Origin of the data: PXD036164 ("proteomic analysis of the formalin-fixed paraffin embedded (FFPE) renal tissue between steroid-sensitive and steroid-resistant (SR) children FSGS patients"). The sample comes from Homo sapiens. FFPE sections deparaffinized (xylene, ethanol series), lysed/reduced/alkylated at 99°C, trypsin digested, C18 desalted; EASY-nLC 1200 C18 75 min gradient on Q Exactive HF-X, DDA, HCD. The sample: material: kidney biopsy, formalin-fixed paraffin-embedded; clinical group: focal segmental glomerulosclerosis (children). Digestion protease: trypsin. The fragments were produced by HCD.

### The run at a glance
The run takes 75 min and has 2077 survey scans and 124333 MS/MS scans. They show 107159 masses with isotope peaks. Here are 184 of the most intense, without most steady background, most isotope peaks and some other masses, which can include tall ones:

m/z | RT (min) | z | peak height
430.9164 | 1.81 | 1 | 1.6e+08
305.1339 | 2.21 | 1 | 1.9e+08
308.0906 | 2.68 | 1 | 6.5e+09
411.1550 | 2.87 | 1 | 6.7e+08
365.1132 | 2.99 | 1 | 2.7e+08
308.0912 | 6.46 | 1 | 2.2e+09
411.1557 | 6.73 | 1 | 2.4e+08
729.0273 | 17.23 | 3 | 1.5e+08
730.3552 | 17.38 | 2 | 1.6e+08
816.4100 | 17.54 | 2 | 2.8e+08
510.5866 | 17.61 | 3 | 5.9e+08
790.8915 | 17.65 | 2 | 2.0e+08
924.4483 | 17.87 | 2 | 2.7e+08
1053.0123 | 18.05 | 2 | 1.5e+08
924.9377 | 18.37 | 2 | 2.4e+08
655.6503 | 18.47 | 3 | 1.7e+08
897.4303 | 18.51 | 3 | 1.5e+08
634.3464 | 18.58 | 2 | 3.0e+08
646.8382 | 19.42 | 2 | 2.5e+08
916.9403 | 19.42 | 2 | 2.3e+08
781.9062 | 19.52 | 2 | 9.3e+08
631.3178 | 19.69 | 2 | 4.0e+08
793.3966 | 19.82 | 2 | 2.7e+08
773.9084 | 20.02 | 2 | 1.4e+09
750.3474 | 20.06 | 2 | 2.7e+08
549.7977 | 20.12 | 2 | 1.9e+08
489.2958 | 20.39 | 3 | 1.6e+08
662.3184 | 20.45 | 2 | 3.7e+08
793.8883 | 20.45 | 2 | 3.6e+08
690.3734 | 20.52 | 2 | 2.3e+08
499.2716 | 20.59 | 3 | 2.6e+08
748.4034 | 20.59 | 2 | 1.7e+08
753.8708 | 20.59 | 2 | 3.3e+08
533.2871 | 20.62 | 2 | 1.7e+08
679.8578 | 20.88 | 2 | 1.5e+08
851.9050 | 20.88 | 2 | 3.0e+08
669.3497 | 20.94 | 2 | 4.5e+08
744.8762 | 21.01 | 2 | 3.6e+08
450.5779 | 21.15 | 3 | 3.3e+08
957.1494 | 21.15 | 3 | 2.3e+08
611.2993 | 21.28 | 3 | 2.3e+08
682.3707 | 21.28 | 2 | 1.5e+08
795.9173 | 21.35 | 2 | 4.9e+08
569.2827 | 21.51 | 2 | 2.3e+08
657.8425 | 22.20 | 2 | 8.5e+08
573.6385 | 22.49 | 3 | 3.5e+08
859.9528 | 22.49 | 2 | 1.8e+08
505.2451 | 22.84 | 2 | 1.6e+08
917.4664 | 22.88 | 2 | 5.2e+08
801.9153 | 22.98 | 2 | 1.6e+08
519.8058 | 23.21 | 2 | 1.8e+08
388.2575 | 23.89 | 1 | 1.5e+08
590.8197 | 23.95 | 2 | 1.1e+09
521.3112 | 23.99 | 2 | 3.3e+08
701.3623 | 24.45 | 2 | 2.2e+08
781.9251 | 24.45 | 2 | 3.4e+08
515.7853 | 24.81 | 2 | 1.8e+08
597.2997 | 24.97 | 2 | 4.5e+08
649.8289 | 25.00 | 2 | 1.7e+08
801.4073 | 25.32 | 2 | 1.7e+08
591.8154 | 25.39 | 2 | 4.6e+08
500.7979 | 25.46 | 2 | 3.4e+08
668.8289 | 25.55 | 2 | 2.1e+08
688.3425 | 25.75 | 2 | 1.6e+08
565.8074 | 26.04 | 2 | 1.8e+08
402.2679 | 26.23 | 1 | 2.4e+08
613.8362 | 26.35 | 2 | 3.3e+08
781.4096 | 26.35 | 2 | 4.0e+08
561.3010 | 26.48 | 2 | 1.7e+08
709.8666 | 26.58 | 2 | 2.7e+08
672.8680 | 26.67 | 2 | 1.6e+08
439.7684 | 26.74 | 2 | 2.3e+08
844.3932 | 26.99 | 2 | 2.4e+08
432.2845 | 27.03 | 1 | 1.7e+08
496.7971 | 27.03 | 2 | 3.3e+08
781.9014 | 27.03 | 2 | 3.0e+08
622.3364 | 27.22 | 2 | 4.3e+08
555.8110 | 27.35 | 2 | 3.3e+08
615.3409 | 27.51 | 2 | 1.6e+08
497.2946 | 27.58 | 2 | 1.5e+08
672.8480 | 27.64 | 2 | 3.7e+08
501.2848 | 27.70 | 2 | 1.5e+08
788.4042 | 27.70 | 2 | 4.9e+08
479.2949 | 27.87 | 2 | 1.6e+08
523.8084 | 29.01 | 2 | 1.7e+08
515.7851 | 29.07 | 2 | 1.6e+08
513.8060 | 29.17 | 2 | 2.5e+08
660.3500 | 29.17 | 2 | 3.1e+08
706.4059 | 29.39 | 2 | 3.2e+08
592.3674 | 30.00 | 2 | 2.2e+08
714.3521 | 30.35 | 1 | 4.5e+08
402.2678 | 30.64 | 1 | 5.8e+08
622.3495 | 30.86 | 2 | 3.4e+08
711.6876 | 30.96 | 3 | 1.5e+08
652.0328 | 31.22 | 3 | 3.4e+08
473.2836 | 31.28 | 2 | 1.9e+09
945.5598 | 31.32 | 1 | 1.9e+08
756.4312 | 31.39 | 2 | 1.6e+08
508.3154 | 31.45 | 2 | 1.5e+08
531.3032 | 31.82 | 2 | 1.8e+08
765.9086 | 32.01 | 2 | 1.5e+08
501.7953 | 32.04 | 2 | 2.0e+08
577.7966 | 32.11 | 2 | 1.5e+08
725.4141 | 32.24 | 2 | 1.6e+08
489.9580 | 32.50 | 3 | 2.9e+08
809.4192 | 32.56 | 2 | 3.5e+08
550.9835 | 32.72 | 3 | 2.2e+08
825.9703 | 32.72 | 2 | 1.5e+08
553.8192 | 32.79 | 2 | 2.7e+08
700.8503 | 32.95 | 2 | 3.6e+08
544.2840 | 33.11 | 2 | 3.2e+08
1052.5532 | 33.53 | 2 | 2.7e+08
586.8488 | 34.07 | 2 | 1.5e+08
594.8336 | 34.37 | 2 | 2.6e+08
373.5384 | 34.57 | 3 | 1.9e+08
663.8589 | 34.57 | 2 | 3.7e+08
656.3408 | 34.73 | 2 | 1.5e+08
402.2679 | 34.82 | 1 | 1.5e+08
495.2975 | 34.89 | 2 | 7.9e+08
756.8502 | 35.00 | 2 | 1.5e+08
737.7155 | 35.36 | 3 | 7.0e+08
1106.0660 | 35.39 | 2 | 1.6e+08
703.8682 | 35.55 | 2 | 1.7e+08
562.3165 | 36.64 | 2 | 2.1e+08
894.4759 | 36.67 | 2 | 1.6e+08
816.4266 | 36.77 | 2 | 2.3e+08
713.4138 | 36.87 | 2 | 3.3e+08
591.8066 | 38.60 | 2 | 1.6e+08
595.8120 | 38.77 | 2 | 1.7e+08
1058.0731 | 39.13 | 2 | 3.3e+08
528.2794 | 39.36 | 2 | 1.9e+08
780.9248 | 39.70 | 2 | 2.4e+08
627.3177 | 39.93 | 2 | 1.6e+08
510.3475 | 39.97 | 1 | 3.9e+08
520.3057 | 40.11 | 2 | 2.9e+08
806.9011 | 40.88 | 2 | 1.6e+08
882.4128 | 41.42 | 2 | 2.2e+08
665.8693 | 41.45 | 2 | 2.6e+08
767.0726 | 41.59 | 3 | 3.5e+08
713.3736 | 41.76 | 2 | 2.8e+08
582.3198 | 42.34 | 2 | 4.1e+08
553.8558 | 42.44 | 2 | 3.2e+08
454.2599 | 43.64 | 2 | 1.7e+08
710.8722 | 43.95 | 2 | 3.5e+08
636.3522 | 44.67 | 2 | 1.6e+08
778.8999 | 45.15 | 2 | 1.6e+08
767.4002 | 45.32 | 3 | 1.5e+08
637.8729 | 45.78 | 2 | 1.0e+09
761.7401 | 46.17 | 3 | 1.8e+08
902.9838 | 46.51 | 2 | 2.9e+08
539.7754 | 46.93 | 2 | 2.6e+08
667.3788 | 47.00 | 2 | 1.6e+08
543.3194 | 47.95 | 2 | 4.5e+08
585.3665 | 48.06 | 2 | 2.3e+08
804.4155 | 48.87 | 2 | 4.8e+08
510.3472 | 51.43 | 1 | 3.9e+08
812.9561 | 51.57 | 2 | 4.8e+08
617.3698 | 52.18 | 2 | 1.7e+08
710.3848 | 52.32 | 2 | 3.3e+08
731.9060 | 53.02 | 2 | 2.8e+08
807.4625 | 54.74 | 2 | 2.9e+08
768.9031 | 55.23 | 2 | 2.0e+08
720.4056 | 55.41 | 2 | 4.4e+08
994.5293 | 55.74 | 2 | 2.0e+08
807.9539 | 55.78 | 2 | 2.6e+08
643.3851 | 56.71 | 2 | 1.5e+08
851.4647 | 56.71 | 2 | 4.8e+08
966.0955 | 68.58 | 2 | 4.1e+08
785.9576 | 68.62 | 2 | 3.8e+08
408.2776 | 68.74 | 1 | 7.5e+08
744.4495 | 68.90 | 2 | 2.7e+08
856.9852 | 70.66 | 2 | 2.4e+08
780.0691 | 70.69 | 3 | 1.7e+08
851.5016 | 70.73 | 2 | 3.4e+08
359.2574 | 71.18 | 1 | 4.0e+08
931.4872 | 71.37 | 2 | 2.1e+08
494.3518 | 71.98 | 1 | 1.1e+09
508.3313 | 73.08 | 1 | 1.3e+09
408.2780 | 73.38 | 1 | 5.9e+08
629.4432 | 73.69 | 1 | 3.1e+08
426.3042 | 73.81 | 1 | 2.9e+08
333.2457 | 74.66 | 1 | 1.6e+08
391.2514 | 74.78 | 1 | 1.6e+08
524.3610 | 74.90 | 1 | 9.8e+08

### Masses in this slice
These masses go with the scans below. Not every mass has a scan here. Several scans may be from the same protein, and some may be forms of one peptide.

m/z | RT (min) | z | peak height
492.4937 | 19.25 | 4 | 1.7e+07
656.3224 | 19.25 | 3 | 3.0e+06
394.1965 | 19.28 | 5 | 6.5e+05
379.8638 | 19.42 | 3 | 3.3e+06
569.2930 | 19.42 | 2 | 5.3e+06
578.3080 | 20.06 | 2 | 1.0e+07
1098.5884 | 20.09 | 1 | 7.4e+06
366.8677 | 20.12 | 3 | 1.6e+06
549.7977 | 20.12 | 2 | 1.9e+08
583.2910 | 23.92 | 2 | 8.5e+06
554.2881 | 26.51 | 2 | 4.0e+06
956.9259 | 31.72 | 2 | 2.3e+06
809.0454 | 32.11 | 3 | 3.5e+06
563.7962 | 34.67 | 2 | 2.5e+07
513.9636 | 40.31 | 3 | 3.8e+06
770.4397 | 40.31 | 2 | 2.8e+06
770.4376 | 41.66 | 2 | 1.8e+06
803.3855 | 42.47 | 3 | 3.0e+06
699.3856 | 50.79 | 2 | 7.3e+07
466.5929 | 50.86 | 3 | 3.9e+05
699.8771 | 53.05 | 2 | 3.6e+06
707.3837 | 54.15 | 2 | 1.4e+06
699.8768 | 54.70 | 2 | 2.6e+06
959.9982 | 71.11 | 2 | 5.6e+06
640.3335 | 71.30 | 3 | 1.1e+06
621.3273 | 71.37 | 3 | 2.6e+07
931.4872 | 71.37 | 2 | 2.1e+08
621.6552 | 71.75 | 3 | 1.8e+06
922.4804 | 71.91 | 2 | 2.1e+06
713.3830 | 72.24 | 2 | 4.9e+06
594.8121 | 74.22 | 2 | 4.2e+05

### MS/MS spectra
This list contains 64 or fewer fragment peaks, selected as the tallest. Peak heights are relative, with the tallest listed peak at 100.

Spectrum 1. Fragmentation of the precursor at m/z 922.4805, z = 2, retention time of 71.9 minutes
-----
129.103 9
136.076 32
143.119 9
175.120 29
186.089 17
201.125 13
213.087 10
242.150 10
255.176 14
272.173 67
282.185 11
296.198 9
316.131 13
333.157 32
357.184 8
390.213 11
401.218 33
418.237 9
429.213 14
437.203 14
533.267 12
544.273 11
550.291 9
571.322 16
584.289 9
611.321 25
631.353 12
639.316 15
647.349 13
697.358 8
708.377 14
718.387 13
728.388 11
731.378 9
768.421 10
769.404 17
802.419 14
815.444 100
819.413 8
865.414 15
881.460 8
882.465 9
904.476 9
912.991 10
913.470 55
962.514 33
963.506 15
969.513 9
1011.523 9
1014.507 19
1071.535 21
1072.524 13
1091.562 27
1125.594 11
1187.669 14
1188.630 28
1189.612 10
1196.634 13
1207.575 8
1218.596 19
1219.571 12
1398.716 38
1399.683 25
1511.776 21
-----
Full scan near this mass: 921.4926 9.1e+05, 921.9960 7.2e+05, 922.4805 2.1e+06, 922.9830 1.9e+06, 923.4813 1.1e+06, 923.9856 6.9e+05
Identified fragments: 175.120 [y1], 272.173 [y2], 401.218 [y3], 571.322 [y5], 718.387 [y6], 815.444 [y7], 962.514 [y8], 1091.562 [y9], 1398.716 [y12], 1511.776 [y13], 186.089 [b2], 333.157 [b3], 316.131 [b3-NH3], 429.213 [b4-NH3], 639.316 [b6-NH3], 865.414 [b8-NH3], 913.470 [precursor-H2O^2], 437.203 [D(-18.01)LPE internal]
ID: QGFID(-18.01)LPEFPFGLEPR (fairly confident)
From: Betaine--homocysteine S-methyltransferase 1 (BHMT, Q93088)

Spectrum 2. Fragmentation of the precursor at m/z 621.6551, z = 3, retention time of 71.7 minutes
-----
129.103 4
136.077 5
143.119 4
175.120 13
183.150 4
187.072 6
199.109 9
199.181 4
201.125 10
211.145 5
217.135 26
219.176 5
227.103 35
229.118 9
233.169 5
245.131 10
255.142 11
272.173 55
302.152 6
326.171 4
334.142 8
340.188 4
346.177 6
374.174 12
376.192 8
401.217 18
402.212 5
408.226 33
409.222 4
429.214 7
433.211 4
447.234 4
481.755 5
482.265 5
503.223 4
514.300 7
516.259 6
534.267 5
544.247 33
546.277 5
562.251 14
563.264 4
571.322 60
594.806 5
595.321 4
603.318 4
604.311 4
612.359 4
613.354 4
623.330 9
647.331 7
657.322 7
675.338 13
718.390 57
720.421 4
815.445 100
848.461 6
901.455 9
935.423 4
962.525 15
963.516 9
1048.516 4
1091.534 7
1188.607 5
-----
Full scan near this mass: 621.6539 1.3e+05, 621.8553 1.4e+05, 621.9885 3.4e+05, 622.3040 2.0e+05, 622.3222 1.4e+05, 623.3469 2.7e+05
Relative to scan 1, this peptide measures about 19.00 Da heavier. Shared peaks include scan 1's y1, y2, y3, y5, y6, y7 and y8.
Identified fragments: 175.120 [y1], 272.173 [y2], 401.217 [y3], 514.300 [y4], 571.322 [y5], 718.390 [y6], 815.445 [y7], 408.226 [y7^2], 962.525 [y8], 481.755 [y8^2], 546.277 [y9^2], 1188.607 [y10], 594.806 [y10^2], 187.072 [b2], 334.142 [b3], 562.251 [b5], 675.338 [b6], 1048.516 [b9], 255.142 [y2-NH3], 429.214 [b4-H2O], 544.247 [b5-H2O], 657.322 [b6-H2O], 183.150 [LP-CO internal], 199.109 [PE-CO internal], 201.125 [ID-CO internal], 211.145 [LP internal], 217.135 [FP-CO internal], 227.103 [PE internal], 229.118 [ID internal], 245.131 [FP internal], 302.152 [PFG internal], 326.171 [DLP internal], 340.188 [LPE internal], 374.174 [PEF internal], 433.211 [GFID internal]
ID: Q(+0.98)GFIDLPEFPFGLEPR (confident)
From: Betaine--homocysteine S-methyltransferase 1 (BHMT, Q93088)

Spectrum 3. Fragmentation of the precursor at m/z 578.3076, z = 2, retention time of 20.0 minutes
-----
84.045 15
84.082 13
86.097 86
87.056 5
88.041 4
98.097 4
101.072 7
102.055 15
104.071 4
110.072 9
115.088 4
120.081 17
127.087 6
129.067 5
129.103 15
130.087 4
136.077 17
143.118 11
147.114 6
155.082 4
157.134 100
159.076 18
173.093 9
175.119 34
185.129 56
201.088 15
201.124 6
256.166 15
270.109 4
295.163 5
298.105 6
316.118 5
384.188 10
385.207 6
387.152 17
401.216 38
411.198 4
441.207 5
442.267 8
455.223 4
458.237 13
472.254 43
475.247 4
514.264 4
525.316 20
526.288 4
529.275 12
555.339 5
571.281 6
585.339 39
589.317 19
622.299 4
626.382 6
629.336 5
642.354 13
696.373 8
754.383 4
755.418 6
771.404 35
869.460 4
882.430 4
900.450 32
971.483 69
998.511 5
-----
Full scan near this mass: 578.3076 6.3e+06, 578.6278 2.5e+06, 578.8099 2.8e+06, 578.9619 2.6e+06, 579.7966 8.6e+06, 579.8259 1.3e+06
Identified fragments: 175.119 [y1], 401.216 [y3], 472.254 [y4], 585.339 [y5], 771.404 [y6], 900.450 [y7], 971.483 [y8], 185.129 [b2], 256.166 [b3], 385.207 [b4], 571.281 [b5], 384.188 [y3-NH3], 455.223 [y4-NH3], 754.383 [y6-NH3], 882.430 [y7-H2O], 157.134 [a2], 173.093 [AE-CO internal], 201.088 [AE internal], 298.105 [EE(+57.02)-H2O internal], 316.118 [EE(+57.02) internal], 387.152 [AEE(+57.02) internal], 84.045 [Imm-E-H2O], 86.097 [Imm-L/I], 102.055 [Imm-E]
ID: AIAEE(+57.02)LAPER (fairly confident)
From: Betaine--homocysteine S-methyltransferase 1 (BHMT, Q93088) (or a close relative)

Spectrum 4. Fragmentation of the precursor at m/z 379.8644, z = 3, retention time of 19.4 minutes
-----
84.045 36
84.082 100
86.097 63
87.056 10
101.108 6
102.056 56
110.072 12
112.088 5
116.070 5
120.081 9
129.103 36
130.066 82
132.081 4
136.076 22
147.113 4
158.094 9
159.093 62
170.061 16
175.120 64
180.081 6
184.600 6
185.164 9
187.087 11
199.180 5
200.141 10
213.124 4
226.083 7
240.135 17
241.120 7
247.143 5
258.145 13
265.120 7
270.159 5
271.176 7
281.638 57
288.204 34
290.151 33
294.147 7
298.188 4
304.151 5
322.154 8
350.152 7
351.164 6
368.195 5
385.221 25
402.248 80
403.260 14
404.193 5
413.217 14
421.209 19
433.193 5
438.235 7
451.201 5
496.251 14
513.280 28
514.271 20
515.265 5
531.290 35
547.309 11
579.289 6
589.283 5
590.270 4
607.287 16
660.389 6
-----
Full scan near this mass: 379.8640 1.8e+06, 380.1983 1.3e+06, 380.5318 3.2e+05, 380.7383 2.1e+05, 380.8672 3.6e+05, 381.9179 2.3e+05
Identified fragments: 175.120 [y1], 288.204 [y2], 402.248 [y3], 531.290 [y4], 258.145 [b2], 421.209 [b3], 607.287 [b4], 304.151 [b4^2], 158.094 [y1-NH3], 271.176 [y2-NH3], 385.221 [y3-NH3], 513.280 [y4-H2O], 240.135 [b2-H2O], 241.120 [b2-NH3], 589.283 [b4-H2O], 101.108 [a1], 322.154 [YW-CO internal], 350.152 [YW internal], 84.045 [Imm-E-H2O], 84.082 [Imm-K-NH3], 86.097 [Imm-L/I], 87.056 [Imm-N], 102.056 [Imm-E], 112.088 [Imm-R-NH3], 136.076 [Imm-Y], 159.093 [Imm-W]
ID: KEYWENLR (confident)
From: Betaine--homocysteine S-methyltransferase 1 (BHMT, Q93088)

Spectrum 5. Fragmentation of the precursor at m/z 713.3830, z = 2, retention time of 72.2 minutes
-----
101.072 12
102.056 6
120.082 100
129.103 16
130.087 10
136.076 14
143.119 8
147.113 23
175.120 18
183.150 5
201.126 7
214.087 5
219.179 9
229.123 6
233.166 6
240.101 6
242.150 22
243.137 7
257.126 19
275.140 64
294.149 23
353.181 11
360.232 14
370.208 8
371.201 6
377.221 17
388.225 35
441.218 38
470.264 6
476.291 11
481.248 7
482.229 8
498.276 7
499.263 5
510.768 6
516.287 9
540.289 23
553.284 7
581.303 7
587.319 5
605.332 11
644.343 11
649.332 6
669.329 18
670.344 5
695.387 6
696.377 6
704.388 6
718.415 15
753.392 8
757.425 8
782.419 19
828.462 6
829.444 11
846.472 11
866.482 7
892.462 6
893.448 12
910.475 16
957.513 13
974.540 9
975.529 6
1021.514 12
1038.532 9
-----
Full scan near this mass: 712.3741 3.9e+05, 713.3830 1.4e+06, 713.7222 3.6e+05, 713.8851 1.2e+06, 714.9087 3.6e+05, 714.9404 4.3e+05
Identified fragments: 147.113 [y1], 294.149 [y2], 441.218 [y3], 540.289 [y4], 669.329 [y5], 782.419 [y6], 910.475 [y7], 1038.532 [y8], 275.140 [b2], 388.225 [b3], 516.287 [b4], 644.343 [b5], 757.425 [b6], 129.103 [y1-H2O], 130.087 [y1-NH3], 377.221 [y3-CH4SO], 476.291 [y4-CH4SO], 605.332 [y5-CH4SO], 718.415 [y6-CH4SO], 846.472 [y7-CH4SO], 892.462 [y7-H2O], 893.448 [y7-NH3], 974.540 [y8-CH4SO], 1021.514 [y8-NH3], 510.768 [y8-H2O^2], 257.126 [b2-H2O], 498.276 [b4-H2O], 360.232 [a3], 242.150 [LQ internal], 243.137 [LE internal], 370.208 [LQQ internal], 470.264 [QLEV internal], 101.072 [Imm-Q], 102.056 [Imm-E], 120.082 [Imm-F]
ID: (+27.99)-VFLQQLEVFM(+15.99)K (fairly confident)
From: Betaine--homocysteine S-methyltransferase 1 (BHMT, Q93088)

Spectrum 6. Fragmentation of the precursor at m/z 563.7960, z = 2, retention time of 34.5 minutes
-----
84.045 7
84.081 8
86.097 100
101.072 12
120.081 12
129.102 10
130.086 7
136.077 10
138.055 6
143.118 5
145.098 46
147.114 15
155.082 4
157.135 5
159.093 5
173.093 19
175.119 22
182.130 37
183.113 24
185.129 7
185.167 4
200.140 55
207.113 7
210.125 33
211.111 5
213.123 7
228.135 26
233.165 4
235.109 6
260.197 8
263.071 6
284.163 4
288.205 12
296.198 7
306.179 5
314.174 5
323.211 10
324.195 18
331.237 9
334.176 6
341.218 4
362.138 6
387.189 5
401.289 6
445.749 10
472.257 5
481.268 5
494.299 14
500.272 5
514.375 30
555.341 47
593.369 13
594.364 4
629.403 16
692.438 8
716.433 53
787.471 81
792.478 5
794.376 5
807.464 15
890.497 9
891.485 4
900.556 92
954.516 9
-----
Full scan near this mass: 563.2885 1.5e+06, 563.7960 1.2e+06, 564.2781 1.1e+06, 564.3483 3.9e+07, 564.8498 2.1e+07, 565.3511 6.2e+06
Identified fragments: 175.119 [y1], 288.205 [y2], 401.289 [y3], 514.375 [y4], 629.403 [y5], 155.082 [b2-CH4SO], 86.097 [Imm-L/I], 136.077 [Imm-Y]
ID: AM(+15.99)DYDLLLR at M+1 (doubtful); alternatively (+27.99)-AIAEELAPER (doubtful)
More than one sequence is compatible with the scan.
From: Laminin subunit beta-2 (LAMB2, P55268), if the peptide is right

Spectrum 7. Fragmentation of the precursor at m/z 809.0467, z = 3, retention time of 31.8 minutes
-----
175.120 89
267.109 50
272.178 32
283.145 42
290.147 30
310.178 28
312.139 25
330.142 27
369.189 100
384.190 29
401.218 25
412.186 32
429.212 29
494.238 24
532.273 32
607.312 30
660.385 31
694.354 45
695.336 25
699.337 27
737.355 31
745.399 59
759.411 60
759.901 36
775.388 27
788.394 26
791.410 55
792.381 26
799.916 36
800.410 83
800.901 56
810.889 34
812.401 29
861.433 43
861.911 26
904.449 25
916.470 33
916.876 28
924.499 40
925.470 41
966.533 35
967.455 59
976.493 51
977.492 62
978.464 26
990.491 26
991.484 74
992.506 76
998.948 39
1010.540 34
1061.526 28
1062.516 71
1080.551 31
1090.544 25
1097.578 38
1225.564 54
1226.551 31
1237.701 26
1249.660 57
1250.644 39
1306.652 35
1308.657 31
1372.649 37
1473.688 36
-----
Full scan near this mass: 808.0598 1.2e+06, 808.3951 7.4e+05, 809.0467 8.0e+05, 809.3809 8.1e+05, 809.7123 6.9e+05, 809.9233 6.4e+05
Identified fragments: 175.120 [y1], 290.147 [y2], 532.273 [y4], 775.388 [y6], 904.449 [y7], 991.484 [y8], 1062.516 [y9], 1225.564 [y10], 1372.649 [y11], 1473.688 [y12], 737.355 [y12^2], 810.889 [y13^2], 998.948 [y16^2], 330.142 [b4], 429.212 [b5], 412.186 [b5-NH3], 401.218 [a5]
ID: AGSNVM(+15.99)QTFTFYASEDKLEN(+0.98)R (confident)
From: Betaine--homocysteine S-methyltransferase 1 (BHMT, Q93088)

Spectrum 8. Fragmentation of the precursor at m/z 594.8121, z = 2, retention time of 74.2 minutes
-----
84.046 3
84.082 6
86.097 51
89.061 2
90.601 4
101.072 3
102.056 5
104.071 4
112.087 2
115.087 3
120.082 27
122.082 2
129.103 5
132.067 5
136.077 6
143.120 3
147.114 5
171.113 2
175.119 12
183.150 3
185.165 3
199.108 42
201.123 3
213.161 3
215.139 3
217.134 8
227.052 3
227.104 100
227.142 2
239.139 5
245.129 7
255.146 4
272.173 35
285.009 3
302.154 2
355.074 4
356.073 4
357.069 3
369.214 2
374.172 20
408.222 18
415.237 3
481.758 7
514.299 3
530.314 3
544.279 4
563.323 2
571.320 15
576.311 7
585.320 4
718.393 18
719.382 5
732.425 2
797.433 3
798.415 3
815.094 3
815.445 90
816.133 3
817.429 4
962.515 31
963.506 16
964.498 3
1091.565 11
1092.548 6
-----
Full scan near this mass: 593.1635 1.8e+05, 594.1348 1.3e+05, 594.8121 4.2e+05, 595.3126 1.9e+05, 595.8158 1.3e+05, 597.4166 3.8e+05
Compared with scan 1, the neutral mass is about 655.34 Da lighter. Recurring here: scan 1's y1, y2, y5, y6, y7, y8 and y9.
Identified fragments: 175.119 [y1], 272.173 [y2], 514.299 [y4], 571.320 [y5], 718.393 [y6], 815.445 [y7], 408.222 [y7^2], 962.515 [y8], 481.758 [y8^2], 1091.565 [y9], 227.104 [b2], 374.172 [b3], 255.146 [y2-NH3], 797.433 [y7-H2O], 798.415 [y7-NH3], 199.108 [a2], 143.120 [GL-CO internal], 171.113 [GL internal], 217.134 [FP-CO internal], 245.129 [FP internal], 302.154 [PFG internal], 415.237 [PFGL internal], 544.279 [PFGLE internal], 84.046 [Imm-E-H2O], 86.097 [Imm-L/I], 102.056 [Imm-E], 112.087 [Imm-R-NH3], 120.082 [Imm-F]
ID: PEFPFGLEPR (confident)
From: Betaine--homocysteine S-methyltransferase 1 (BHMT, Q93088)

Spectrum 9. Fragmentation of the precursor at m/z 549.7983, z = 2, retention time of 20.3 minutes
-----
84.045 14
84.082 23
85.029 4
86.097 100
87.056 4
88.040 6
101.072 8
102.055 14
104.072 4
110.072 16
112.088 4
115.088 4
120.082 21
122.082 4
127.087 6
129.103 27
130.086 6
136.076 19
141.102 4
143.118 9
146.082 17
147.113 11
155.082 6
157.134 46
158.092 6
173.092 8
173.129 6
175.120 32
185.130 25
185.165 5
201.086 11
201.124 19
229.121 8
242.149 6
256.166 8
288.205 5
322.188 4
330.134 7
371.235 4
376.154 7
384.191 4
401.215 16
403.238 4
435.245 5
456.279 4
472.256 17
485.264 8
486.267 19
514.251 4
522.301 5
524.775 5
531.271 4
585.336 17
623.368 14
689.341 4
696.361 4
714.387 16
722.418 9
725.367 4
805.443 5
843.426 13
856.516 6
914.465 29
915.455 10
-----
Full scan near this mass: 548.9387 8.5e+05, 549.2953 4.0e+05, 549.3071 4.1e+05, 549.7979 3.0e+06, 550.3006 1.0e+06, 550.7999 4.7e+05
Against scan 3, this peptide measures about 57.02 Da lighter. Recurring here: scan 3's b2, b3, y1, y3, y4 and y5. Moved by the same mass: scan 3's b5 to 514.251, y6 to 714.387, y7 to 843.426, y8 to 914.465.
Identified fragments: 175.120 [y1], 401.215 [y3], 472.256 [y4], 585.336 [y5], 714.387 [y6], 843.426 [y7], 914.465 [y8], 185.130 [b2], 256.166 [b3], 514.251 [b5], 158.092 [y1-NH3], 384.191 [y3-NH3], 696.361 [y6-H2O], 157.134 [a2], 173.092 [AE-CO internal], 201.086 [AE internal], 330.134 [AEE internal], 84.045 [Imm-E-H2O], 86.097 [Imm-L/I], 102.055 [Imm-E], 112.088 [Imm-R-NH3]
ID: AIAEELAPER (confident)
From: Betaine--homocysteine S-methyltransferase 1 (BHMT, Q93088) (or a close relative)

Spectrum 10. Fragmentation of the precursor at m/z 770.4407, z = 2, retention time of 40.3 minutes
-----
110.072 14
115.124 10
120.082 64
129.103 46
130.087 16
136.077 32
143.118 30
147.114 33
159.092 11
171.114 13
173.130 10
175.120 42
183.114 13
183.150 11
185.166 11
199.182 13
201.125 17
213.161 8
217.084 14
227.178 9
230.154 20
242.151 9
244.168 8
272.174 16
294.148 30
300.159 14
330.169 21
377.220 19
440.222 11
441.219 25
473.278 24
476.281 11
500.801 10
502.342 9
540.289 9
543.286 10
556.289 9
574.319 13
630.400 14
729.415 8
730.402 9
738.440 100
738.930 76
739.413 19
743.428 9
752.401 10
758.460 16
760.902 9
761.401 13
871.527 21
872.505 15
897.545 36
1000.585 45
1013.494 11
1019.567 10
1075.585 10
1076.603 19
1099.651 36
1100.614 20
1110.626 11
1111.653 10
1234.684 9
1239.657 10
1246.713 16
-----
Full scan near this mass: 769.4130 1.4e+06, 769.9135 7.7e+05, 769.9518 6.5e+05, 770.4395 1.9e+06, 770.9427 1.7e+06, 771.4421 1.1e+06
Compared with scan 5, this peptide measures about 114.12 Da heavier. Recurring here: scan 5's y1, y2, y3 and y4. Shifted by that mass: scan 5's b3 to 502.342 (b4 here), b4 to 630.400 (b5 here), b5 to 758.460 (b6 here).
Identified fragments: 147.114 [y1], 294.148 [y2], 441.219 [y3], 540.289 [y4], 502.342 [b4], 630.400 [b5], 758.460 [b6], 1000.585 [b8], 500.801 [b8^2], 1099.651 [b9], 1246.713 [b10], 129.103 [y1-H2O], 130.087 [y1-NH3], 377.220 [y3-CH4SO], 1234.684 [y10-CH4SO], 115.124 [a1], 738.440 [precursor-CH4SO^2], 120.082 [Imm-F]
ID: K(+14.02)VFLQQLEVFM(+15.99)K (fairly confident)
From: Betaine--homocysteine S-methyltransferase 1 (BHMT, Q93088)

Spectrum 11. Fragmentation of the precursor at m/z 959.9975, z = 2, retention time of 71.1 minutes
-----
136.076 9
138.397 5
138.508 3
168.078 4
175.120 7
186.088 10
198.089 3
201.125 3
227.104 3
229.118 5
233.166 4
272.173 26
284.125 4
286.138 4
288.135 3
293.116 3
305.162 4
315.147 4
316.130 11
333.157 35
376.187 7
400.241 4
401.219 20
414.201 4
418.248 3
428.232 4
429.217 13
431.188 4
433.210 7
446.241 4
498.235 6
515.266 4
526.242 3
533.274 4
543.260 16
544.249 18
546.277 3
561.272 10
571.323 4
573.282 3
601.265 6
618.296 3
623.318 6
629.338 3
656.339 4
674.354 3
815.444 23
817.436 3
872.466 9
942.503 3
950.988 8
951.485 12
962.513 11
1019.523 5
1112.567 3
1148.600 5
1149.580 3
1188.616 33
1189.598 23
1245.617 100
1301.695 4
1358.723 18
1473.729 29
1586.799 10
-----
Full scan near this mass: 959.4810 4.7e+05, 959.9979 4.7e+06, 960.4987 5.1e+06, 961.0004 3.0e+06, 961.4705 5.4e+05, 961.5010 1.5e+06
Identified fragments: no assignments
ID: unknown

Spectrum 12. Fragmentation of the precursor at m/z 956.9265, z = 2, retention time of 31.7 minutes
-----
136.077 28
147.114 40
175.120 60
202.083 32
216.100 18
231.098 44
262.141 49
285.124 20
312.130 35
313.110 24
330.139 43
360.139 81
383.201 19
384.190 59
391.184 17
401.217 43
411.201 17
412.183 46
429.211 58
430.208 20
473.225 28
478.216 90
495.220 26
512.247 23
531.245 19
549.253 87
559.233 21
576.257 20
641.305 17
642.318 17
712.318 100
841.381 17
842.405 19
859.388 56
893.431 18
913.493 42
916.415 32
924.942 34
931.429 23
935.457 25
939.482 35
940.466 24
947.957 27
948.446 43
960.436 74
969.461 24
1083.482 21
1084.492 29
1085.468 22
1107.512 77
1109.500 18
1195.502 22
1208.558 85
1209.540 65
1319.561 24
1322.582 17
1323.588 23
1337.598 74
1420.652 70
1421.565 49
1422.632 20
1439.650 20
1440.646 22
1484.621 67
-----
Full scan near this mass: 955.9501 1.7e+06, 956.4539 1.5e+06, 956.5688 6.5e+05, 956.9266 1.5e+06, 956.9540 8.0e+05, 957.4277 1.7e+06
Identified fragments: 147.114 [y1], 262.141 [y2], 391.184 [y3], 478.216 [y4], 549.253 [y5], 712.318 [y6], 859.388 [y7], 960.436 [y8], 1107.512 [y9], 1208.558 [y10], 1337.598 [y11], 1484.621 [y12], 216.100 [b3], 330.139 [b4], 429.211 [b5], 531.245 [y5-H2O], 841.381 [y7-H2O], 312.130 [b4-H2O], 411.201 [b5-H2O], 412.183 [b5-NH3], 512.247 [b6-CH4SO], 401.217 [a5], 202.083 [SN internal], 231.098 [Q(+0.98)T internal], 136.077 [Imm-Y]
ID: AGSNVM(+15.99)Q(+0.98)TFTFYASEDK (fairly confident)
From: Betaine--homocysteine S-methyltransferase 1 (BHMT, Q93088)

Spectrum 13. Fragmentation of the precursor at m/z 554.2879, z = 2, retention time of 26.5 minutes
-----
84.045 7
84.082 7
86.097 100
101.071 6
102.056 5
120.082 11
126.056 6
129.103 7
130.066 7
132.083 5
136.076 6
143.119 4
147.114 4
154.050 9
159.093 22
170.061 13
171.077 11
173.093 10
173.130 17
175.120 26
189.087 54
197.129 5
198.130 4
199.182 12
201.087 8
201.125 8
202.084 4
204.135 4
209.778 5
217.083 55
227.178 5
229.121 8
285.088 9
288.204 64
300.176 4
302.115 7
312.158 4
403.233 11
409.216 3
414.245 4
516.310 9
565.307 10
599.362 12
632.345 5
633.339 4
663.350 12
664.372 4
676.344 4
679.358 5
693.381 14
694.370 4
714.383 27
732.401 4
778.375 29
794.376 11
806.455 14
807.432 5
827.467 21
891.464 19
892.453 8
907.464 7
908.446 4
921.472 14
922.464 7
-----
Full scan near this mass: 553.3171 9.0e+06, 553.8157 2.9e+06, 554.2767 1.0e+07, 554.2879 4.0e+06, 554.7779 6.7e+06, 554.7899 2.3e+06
Identified fragments: 175.120 [y1], 409.216 [y3], 565.307 [y4], 693.381 [y5], 806.455 [y6], 921.472 [y7], 302.115 [b2], 676.344 [y5-NH3], 84.045 [Imm-Q-NH3], 86.097 [Imm-L/I], 101.071 [Imm-Q], 136.076 [Imm-Y], 159.093 [Imm-W]
ID: WDIQK(+27.99)YAR (leaning)
From: Betaine--homocysteine S-methyltransferase 1 (BHMT, Q93088) (or a close relative), if the peptide is right

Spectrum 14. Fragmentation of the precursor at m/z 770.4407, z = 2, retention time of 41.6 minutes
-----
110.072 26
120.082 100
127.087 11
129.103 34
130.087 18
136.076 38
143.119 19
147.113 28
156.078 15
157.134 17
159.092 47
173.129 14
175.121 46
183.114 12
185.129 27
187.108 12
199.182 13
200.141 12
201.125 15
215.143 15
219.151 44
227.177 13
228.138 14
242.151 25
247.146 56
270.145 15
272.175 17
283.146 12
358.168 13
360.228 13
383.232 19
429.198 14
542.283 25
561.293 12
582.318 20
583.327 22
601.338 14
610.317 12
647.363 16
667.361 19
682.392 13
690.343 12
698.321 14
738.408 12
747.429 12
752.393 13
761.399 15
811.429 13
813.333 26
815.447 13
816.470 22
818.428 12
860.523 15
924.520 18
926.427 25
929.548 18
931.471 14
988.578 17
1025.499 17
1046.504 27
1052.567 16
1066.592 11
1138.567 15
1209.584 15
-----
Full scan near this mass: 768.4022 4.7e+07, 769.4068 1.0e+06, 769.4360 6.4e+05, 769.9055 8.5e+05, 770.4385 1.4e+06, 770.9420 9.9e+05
Identified fragments: 147.113 [y1], 583.327 [y4], 682.392 [y5], 811.429 [y6], 924.520 [y7], 1052.567 [y8], 647.363 [y10^2], 247.146 [b2], 360.228 [b3], 129.103 [y1-H2O], 130.087 [y1-NH3], 860.523 [y7-CH4SO], 988.578 [y8-CH4SO], 582.318 [y9-NH3^2], 219.151 [a2], 120.082 [Imm-F]
ID: VFLQQLEVFM(+15.99)K(+14.02)K (fairly confident)
From: Betaine--homocysteine S-methyltransferase 1 (BHMT, Q93088)

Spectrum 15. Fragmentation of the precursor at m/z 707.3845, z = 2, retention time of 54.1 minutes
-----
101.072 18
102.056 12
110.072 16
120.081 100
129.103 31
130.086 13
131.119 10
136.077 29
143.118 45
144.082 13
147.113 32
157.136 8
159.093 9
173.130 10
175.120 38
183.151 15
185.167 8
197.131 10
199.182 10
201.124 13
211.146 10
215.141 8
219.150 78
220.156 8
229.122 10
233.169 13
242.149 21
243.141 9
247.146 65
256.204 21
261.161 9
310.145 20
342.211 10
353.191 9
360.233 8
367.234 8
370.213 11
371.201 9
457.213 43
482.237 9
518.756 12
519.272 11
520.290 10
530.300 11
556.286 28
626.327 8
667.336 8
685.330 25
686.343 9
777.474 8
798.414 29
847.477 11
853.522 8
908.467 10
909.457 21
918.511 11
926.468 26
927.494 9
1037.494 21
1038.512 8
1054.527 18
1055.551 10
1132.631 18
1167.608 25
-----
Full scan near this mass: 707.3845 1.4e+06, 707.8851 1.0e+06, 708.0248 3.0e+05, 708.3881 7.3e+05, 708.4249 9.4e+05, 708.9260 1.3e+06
Relative to scan 14, the neutral mass is about 126.11 Da lighter. Recurring here: that scan's b2, b3 and y1. Moved by the same mass: that scan's y4 to 457.213 (y3 here), y5 to 556.286 (y4 here), y6 to 685.330 (y5 here), y7 to 798.414 (y6 here), y8 to 926.468 (y7 here).
Identified fragments: 147.113 [y1], 310.145 [y2], 457.213 [y3], 556.286 [y4], 685.330 [y5], 798.414 [y6], 926.468 [y7], 1054.527 [y8], 1167.608 [y9], 247.146 [b2], 360.233 [b3], 129.103 [y1-H2O], 130.086 [y1-NH3], 908.467 [y7-H2O], 1037.494 [y8-NH3], 518.756 [y8-H2O^2], 219.150 [a2], 242.149 [LQ internal], 261.161 [FL internal], 370.213 [LQQ internal], 101.072 [Imm-Q], 102.056 [Imm-E], 120.081 [Imm-F]
ID: VFLQQLEVFM(+31.99)K (fairly confident)
From: Betaine--homocysteine S-methyltransferase 1 (BHMT, Q93088)

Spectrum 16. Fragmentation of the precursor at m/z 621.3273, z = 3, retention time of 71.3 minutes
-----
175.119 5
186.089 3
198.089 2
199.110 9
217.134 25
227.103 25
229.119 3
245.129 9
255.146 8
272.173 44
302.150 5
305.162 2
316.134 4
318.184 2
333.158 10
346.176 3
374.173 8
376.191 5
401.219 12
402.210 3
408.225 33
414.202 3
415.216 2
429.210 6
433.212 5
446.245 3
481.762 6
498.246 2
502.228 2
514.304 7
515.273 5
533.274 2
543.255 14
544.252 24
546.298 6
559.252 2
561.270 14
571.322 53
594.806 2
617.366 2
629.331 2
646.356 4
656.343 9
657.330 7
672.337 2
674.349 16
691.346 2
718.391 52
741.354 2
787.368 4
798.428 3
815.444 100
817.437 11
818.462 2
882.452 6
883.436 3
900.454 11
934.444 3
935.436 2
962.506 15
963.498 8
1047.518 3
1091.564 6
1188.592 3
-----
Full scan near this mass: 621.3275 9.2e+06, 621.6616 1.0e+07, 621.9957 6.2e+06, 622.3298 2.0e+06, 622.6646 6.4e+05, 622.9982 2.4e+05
Against scan 2, the neutral mass is about 0.98 Da lighter. Recurring here: that scan's y5, y6, y7, y7^2, y8, y8^2, y10 and y10^2. Shifted by that mass: scan 2's b2 to 186.089, b3 to 333.158, b5 to 561.270, b6 to 674.349, b9 to 1047.518.
Identified fragments: 175.119 [y1], 272.173 [y2], 401.219 [y3], 514.304 [y4], 571.322 [y5], 718.391 [y6], 815.444 [y7], 408.225 [y7^2], 962.506 [y8], 481.762 [y8^2], 1091.564 [y9], 1188.592 [y10], 594.806 [y10^2], 186.089 [b2], 333.158 [b3], 446.245 [b4], 561.270 [b5], 674.349 [b6], 900.454 [b8], 1047.518 [b9], 255.146 [y2-NH3], 798.428 [y7-NH3], 316.134 [b3-NH3], 429.210 [b4-NH3], 543.255 [b5-H2O], 656.343 [b6-H2O], 657.330 [b6-NH3], 882.452 [b8-H2O], 883.436 [b8-NH3], 305.162 [a3], 533.274 [a5], 646.356 [a6], 199.110 [PE-CO internal], 217.134 [FP-CO internal], 227.103 [PE internal], 229.119 [ID internal], 245.129 [FP internal], 302.150 [PFG internal], 318.184 [GFI internal], 374.173 [PEF internal], 376.191 [FID internal], 433.212 [GFID internal]
ID: QGFIDLPEFPFGLEPR (confident)
From: Betaine--homocysteine S-methyltransferase 1 (BHMT, Q93088)

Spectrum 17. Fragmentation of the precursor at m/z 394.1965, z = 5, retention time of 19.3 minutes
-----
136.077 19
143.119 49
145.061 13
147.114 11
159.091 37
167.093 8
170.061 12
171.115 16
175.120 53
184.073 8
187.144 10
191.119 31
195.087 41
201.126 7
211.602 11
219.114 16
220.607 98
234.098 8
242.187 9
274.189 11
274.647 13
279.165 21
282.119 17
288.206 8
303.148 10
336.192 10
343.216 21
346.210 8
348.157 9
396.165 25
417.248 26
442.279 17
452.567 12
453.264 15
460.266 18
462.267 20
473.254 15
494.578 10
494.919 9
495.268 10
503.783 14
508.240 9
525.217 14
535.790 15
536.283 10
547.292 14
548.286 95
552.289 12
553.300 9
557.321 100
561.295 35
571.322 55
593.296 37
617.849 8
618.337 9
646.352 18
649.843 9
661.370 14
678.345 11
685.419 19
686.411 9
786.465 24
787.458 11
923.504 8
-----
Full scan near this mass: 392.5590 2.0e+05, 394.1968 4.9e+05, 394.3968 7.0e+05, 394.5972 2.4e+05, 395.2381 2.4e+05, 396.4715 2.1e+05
Identified fragments: 175.120 [y1], 274.189 [y2], 460.266 [y3], 557.321 [y4], 279.165 [y4^2], 685.419 [y5], 343.216 [y5^2], 786.465 [y6], 923.504 [y7], 462.267 [y7^2], 535.790 [y8^2], 593.296 [y9^2], 649.843 [y10^2], 678.345 [y11^2], 452.567 [y11^3], 195.087 [b2], 282.119 [b3], 525.217 [b5], 453.264 [y7-H2O^2], 503.783 [y8-CH4SO^2], 561.295 [y9-CH4SO^2], 646.352 [y11-CH4SO^2], 167.093 [a2], 159.091 [Imm-W]
ID: HGSWGSGLDM(+15.99)HTKPWVR (confident)
From: Betaine--homocysteine S-methyltransferase 1 (BHMT, Q93088)

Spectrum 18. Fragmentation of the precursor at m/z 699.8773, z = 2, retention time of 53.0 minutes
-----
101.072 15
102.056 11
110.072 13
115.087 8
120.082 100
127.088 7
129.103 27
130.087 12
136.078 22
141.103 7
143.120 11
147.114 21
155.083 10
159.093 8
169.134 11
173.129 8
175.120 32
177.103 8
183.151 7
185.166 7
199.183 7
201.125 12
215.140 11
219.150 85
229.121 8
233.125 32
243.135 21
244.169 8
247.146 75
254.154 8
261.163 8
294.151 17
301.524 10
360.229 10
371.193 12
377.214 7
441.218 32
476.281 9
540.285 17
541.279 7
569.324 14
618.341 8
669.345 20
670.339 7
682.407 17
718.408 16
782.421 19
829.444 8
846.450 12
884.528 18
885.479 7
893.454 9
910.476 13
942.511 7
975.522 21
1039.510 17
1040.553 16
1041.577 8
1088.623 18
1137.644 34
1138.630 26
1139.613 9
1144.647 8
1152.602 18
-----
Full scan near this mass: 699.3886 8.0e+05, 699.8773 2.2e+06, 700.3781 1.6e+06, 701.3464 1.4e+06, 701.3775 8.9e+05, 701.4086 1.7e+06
Compared with scan 5, the neutral mass is about 27.01 Da lighter. Recurring here: that scan's y1, y2, y3, y4, y6 and y7.
Identified fragments: 147.114 [y1], 294.151 [y2], 441.218 [y3], 540.285 [y4], 782.421 [y6], 910.476 [y7], 1039.510 [y8], 1152.602 [y9], 247.146 [b2], 360.229 [b3], 129.103 [y1-H2O], 130.087 [y1-NH3], 893.454 [y7-NH3], 975.522 [y8-CH4SO], 219.150 [a2], 201.125 [EV-CO internal], 215.140 [LQ(+0.98)-CO internal], 229.121 [EV internal], 243.135 [LQ(+0.98) internal], 261.163 [FL internal], 371.193 [LQ(+0.98)Q internal], 101.072 [Imm-Q], 102.056 [Imm-E], 120.082 [Imm-F]
ID: VFLQ(+0.98)QLEVFM(+15.99)K (confident)
From: Betaine--homocysteine S-methyltransferase 1 (BHMT, Q93088)

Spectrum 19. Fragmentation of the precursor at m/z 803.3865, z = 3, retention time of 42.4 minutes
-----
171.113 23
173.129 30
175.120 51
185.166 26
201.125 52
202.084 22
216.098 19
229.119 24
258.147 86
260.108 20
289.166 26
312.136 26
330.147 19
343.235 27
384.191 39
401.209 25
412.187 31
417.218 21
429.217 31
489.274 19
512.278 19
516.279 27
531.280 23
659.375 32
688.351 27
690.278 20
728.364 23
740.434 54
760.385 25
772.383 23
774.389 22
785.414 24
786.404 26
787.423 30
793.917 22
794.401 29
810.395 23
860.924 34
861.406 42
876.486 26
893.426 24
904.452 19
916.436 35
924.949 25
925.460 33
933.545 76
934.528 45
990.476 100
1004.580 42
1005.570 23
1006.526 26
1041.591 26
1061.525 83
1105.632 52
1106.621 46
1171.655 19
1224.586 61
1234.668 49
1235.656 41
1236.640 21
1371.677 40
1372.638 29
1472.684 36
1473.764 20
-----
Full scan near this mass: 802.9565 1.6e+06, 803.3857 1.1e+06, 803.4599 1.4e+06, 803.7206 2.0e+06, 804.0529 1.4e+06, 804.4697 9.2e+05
Against scan 7, the neutral mass is about 16.98 Da lighter. The peaks in common include that scan's b4, b5 and y1.
Identified fragments: 175.120 [y1], 289.166 [y2], 531.280 [y4], 659.375 [y5], 990.476 [y8], 1061.525 [y9], 1224.586 [y10], 1371.677 [y11], 1472.684 [y12], 810.395 [y13^2], 860.924 [y14^2], 924.949 [y15^2], 216.098 [b3], 330.147 [b4], 429.217 [b5], 916.436 [y15-NH3^2], 312.136 [b4-H2O], 412.187 [b5-NH3]
ID: AGSNVMQTFTFYASEDKLENR (confident)
From: Betaine--homocysteine S-methyltransferase 1 (BHMT, Q93088)

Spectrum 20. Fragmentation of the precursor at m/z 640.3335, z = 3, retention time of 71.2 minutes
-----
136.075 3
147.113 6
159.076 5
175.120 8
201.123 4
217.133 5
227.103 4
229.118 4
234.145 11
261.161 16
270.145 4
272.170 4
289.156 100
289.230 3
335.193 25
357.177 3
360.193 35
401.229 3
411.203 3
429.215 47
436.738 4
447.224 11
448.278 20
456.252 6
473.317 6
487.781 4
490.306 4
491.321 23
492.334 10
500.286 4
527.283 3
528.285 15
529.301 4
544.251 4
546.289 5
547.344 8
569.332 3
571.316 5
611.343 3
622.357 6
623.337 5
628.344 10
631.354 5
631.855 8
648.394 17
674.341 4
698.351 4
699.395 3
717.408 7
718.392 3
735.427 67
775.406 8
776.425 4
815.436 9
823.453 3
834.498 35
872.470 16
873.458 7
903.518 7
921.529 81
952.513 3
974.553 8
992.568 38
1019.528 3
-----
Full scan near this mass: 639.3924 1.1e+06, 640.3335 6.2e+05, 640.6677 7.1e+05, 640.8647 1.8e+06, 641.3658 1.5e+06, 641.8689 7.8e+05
Identified fragments: 175.120 [y1], 272.170 [y2], 571.316 [y4], 628.344 [y5], 775.406 [y6], 872.470 [y7], 436.738 [y7^2], 1019.528 [y8], 674.341 [b6], 429.215 [b4-NH3]
ID: QGFIDLPEFPFGLE(+57.02)PR (tentative)
From: Betaine--homocysteine S-methyltransferase 1 (BHMT, Q93088), if the peptide is right

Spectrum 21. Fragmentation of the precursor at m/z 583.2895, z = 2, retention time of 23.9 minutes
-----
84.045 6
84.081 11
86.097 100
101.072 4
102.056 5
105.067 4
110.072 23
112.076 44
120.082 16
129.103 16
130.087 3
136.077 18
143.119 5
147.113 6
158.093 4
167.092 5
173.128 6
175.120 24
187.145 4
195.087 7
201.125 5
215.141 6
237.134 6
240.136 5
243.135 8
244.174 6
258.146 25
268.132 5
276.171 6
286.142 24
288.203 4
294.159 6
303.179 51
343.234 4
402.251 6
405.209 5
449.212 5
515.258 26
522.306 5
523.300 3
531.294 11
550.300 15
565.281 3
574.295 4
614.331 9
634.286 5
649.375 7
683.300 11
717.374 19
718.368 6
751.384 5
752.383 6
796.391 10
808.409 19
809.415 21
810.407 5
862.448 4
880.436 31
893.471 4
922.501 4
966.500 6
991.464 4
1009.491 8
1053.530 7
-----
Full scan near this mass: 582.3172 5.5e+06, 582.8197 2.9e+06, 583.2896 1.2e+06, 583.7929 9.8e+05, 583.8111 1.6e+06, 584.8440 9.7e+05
Against scan 4, the neutral mass is about 27.99 Da heavier. Recurring here: scan 4's y1, y2, y3 and y4. Moved by the same mass: scan 4's b2 to 286.142, b3 to 449.212.
Identified fragments: 175.120 [y1], 288.203 [y2], 402.251 [y3], 531.294 [y4], 717.374 [y5], 880.436 [y6], 1009.491 [y7], 286.142 [b2], 449.212 [b3], 991.464 [b7], 158.093 [y1-NH3], 268.132 [b2-H2O], 129.103 [a1], 258.146 [a2], 574.295 [precursor-H2O^2], 84.045 [Imm-E-H2O], 86.097 [Imm-L/I], 102.056 [Imm-E], 136.077 [Imm-Y]
ID: K(+27.99)EYWENLR (leaning); alternatively (+27.99)-KEYWENLR (doubtful)
Too few site-determining ions to place the modification firmly.
From: Betaine--homocysteine S-methyltransferase 1 (BHMT, Q93088)

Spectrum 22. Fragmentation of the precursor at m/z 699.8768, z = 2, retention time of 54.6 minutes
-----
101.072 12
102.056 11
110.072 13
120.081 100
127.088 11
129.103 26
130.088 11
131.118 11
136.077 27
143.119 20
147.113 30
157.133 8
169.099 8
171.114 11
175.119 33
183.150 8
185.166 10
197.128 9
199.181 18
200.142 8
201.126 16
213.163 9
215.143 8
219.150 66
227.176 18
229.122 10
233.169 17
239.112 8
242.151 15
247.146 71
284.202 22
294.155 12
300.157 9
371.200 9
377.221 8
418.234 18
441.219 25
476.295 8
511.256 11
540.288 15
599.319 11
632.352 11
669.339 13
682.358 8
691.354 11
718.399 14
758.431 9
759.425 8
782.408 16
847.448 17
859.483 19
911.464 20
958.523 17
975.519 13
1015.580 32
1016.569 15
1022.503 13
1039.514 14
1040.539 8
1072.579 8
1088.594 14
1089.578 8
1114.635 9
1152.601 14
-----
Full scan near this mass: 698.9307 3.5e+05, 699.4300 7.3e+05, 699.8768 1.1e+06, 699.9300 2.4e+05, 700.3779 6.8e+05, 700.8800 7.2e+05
The same precursor as scan 18, but 2 min later. A modification may sit on another residue here, which would move the fragments between the two sites. The peaks in common include that scan's b2, y1, y3, y4, y6, y8 and y9.
Identified fragments: 147.113 [y1], 441.219 [y3], 540.288 [y4], 669.339 [y5], 782.408 [y6], 911.464 [y7], 1039.514 [y8], 1152.601 [y9], 247.146 [b2], 958.523 [b8], 129.103 [y1-H2O], 130.088 [y1-NH3], 377.221 [y3-CH4SO], 975.519 [y8-CH4SO], 1022.503 [y8-NH3], 511.256 [y8-H2O^2], 599.319 [b5-H2O], 219.150 [a2], 691.354 [precursor-NH3^2], 242.151 [LQ internal], 101.072 [Imm-Q], 102.056 [Imm-E], 120.081 [Imm-F]
ID: VFLQQ(+0.98)LEVFM(+15.99)K (confident)
From: Betaine--homocysteine S-methyltransferase 1 (BHMT, Q93088)

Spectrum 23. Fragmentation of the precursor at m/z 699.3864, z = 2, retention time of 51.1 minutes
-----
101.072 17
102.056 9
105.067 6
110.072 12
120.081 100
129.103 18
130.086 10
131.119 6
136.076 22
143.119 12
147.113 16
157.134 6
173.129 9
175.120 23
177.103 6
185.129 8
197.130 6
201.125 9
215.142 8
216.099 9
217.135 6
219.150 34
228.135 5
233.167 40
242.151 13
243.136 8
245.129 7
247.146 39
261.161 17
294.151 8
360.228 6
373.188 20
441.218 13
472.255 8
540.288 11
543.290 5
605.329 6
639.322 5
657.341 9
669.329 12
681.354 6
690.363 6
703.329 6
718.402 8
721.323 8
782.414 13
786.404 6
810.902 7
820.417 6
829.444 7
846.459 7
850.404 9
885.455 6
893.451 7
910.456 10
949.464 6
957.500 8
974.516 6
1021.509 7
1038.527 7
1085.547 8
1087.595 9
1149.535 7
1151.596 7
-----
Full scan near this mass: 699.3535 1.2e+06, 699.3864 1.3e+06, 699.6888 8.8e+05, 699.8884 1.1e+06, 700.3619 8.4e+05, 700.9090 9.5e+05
Against scan 22, this peptide measures about 0.98 Da lighter. Recurring here: that scan's b2, y1, y3, y4, y5 and y6. Shifted by that mass: that scan's y8 to 1038.527, y9 to 1151.596.
Identified fragments: 147.113 [y1], 294.151 [y2], 441.218 [y3], 540.288 [y4], 669.329 [y5], 782.414 [y6], 910.456 [y7], 1038.527 [y8], 1151.596 [y9], 247.146 [b2], 360.228 [b3], 129.103 [y1-H2O], 130.086 [y1-NH3], 605.329 [y5-CH4SO], 893.451 [y7-NH3], 1021.509 [y8-NH3], 1087.595 [b9-NH3], 219.150 [a2], 690.363 [precursor-H2O^2], 215.142 [LE-CO internal], 233.167 [FL-CO internal], 242.151 [LQ internal], 243.136 [LE internal], 261.161 [FL internal], 101.072 [Imm-Q], 102.056 [Imm-E], 120.081 [Imm-F]
ID: VFLQQLEVFM(+15.99)K (confident)
From: Betaine--homocysteine S-methyltransferase 1 (BHMT, Q93088)

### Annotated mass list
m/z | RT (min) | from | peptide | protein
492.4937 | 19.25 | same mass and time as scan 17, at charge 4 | HGSWGSGLDM(+15.99)HTKPWVR | BHMT
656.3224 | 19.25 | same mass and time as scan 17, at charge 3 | HGSWGSGLDM(+15.99)HTKPWVR | BHMT
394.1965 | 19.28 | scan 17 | HGSWGSGLDM(+15.99)HTKPWVR | BHMT
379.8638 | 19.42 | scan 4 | KEYWENLR | BHMT
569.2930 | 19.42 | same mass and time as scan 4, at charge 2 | KEYWENLR | BHMT
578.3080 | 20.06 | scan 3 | AIAEE(+57.02)LAPER | BHMT (or a close relative)
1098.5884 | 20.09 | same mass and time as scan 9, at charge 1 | AIAEELAPER | BHMT (or a close relative)
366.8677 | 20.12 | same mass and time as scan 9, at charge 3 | AIAEELAPER | BHMT (or a close relative)
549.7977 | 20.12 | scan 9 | AIAEELAPER | BHMT (or a close relative)
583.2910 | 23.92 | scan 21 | K(+27.99)EYWENLR (site uncertain) | BHMT
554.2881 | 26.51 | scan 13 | WDIQK(+27.99)YAR (uncertain) | BHMT (or a close relative), if the peptide is right
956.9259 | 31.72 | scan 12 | AGSNVM(+15.99)Q(+0.98)TFTFYASEDK | BHMT
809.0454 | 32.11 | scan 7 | AGSNVM(+15.99)QTFTFYASEDKLEN(+0.98)R | BHMT
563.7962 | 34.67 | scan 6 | AM(+15.99)DYDLLLR at M+1 (only a guess) | LAMB2, if the peptide is right
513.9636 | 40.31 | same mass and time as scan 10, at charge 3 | K(+14.02)VFLQQLEVFM(+15.99)K | BHMT
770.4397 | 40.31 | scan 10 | K(+14.02)VFLQQLEVFM(+15.99)K | BHMT
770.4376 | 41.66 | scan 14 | VFLQQLEVFM(+15.99)K(+14.02)K | BHMT
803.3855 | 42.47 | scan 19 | AGSNVMQTFTFYASEDKLENR | BHMT
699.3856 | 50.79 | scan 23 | VFLQQLEVFM(+15.99)K | BHMT
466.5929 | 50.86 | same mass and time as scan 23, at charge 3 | VFLQQLEVFM(+15.99)K | BHMT
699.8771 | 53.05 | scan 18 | VFLQ(+0.98)QLEVFM(+15.99)K | BHMT
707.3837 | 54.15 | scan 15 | VFLQQLEVFM(+31.99)K | BHMT
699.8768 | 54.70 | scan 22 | VFLQQ(+0.98)LEVFM(+15.99)K | BHMT
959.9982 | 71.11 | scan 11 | unlabelled | -
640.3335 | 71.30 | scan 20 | QGFIDLPEFPFGLE(+57.02)PR (only a guess) | BHMT, if the peptide is right
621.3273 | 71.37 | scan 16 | QGFIDLPEFPFGLEPR | BHMT
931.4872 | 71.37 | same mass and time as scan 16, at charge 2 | QGFIDLPEFPFGLEPR | BHMT
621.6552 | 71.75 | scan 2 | Q(+0.98)GFIDLPEFPFGLEPR | BHMT
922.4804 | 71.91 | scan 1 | QGFID(-18.01)LPEFPFGLEPR | BHMT
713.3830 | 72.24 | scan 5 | (+27.99)-VFLQQLEVFM(+15.99)K | BHMT
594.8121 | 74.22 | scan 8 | PEFPFGLEPR | BHMT

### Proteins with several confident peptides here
- Scans 1, 2, 3, 4, 5, 7, 8, 9, 10, 12, 14, 15, 16, 17, 18, 19, 21, 22 and 23: 10 peptides of Betaine--homocysteine S-methyltransferase 1 (BHMT, Q93088). These scans cover residues 66-86, 139-151, 259-274, 309-318, 328-344 and 349-356 of its 406 residues. 1 of the peptides could also come from a close relative. Scans 13 and 20 may belong here too.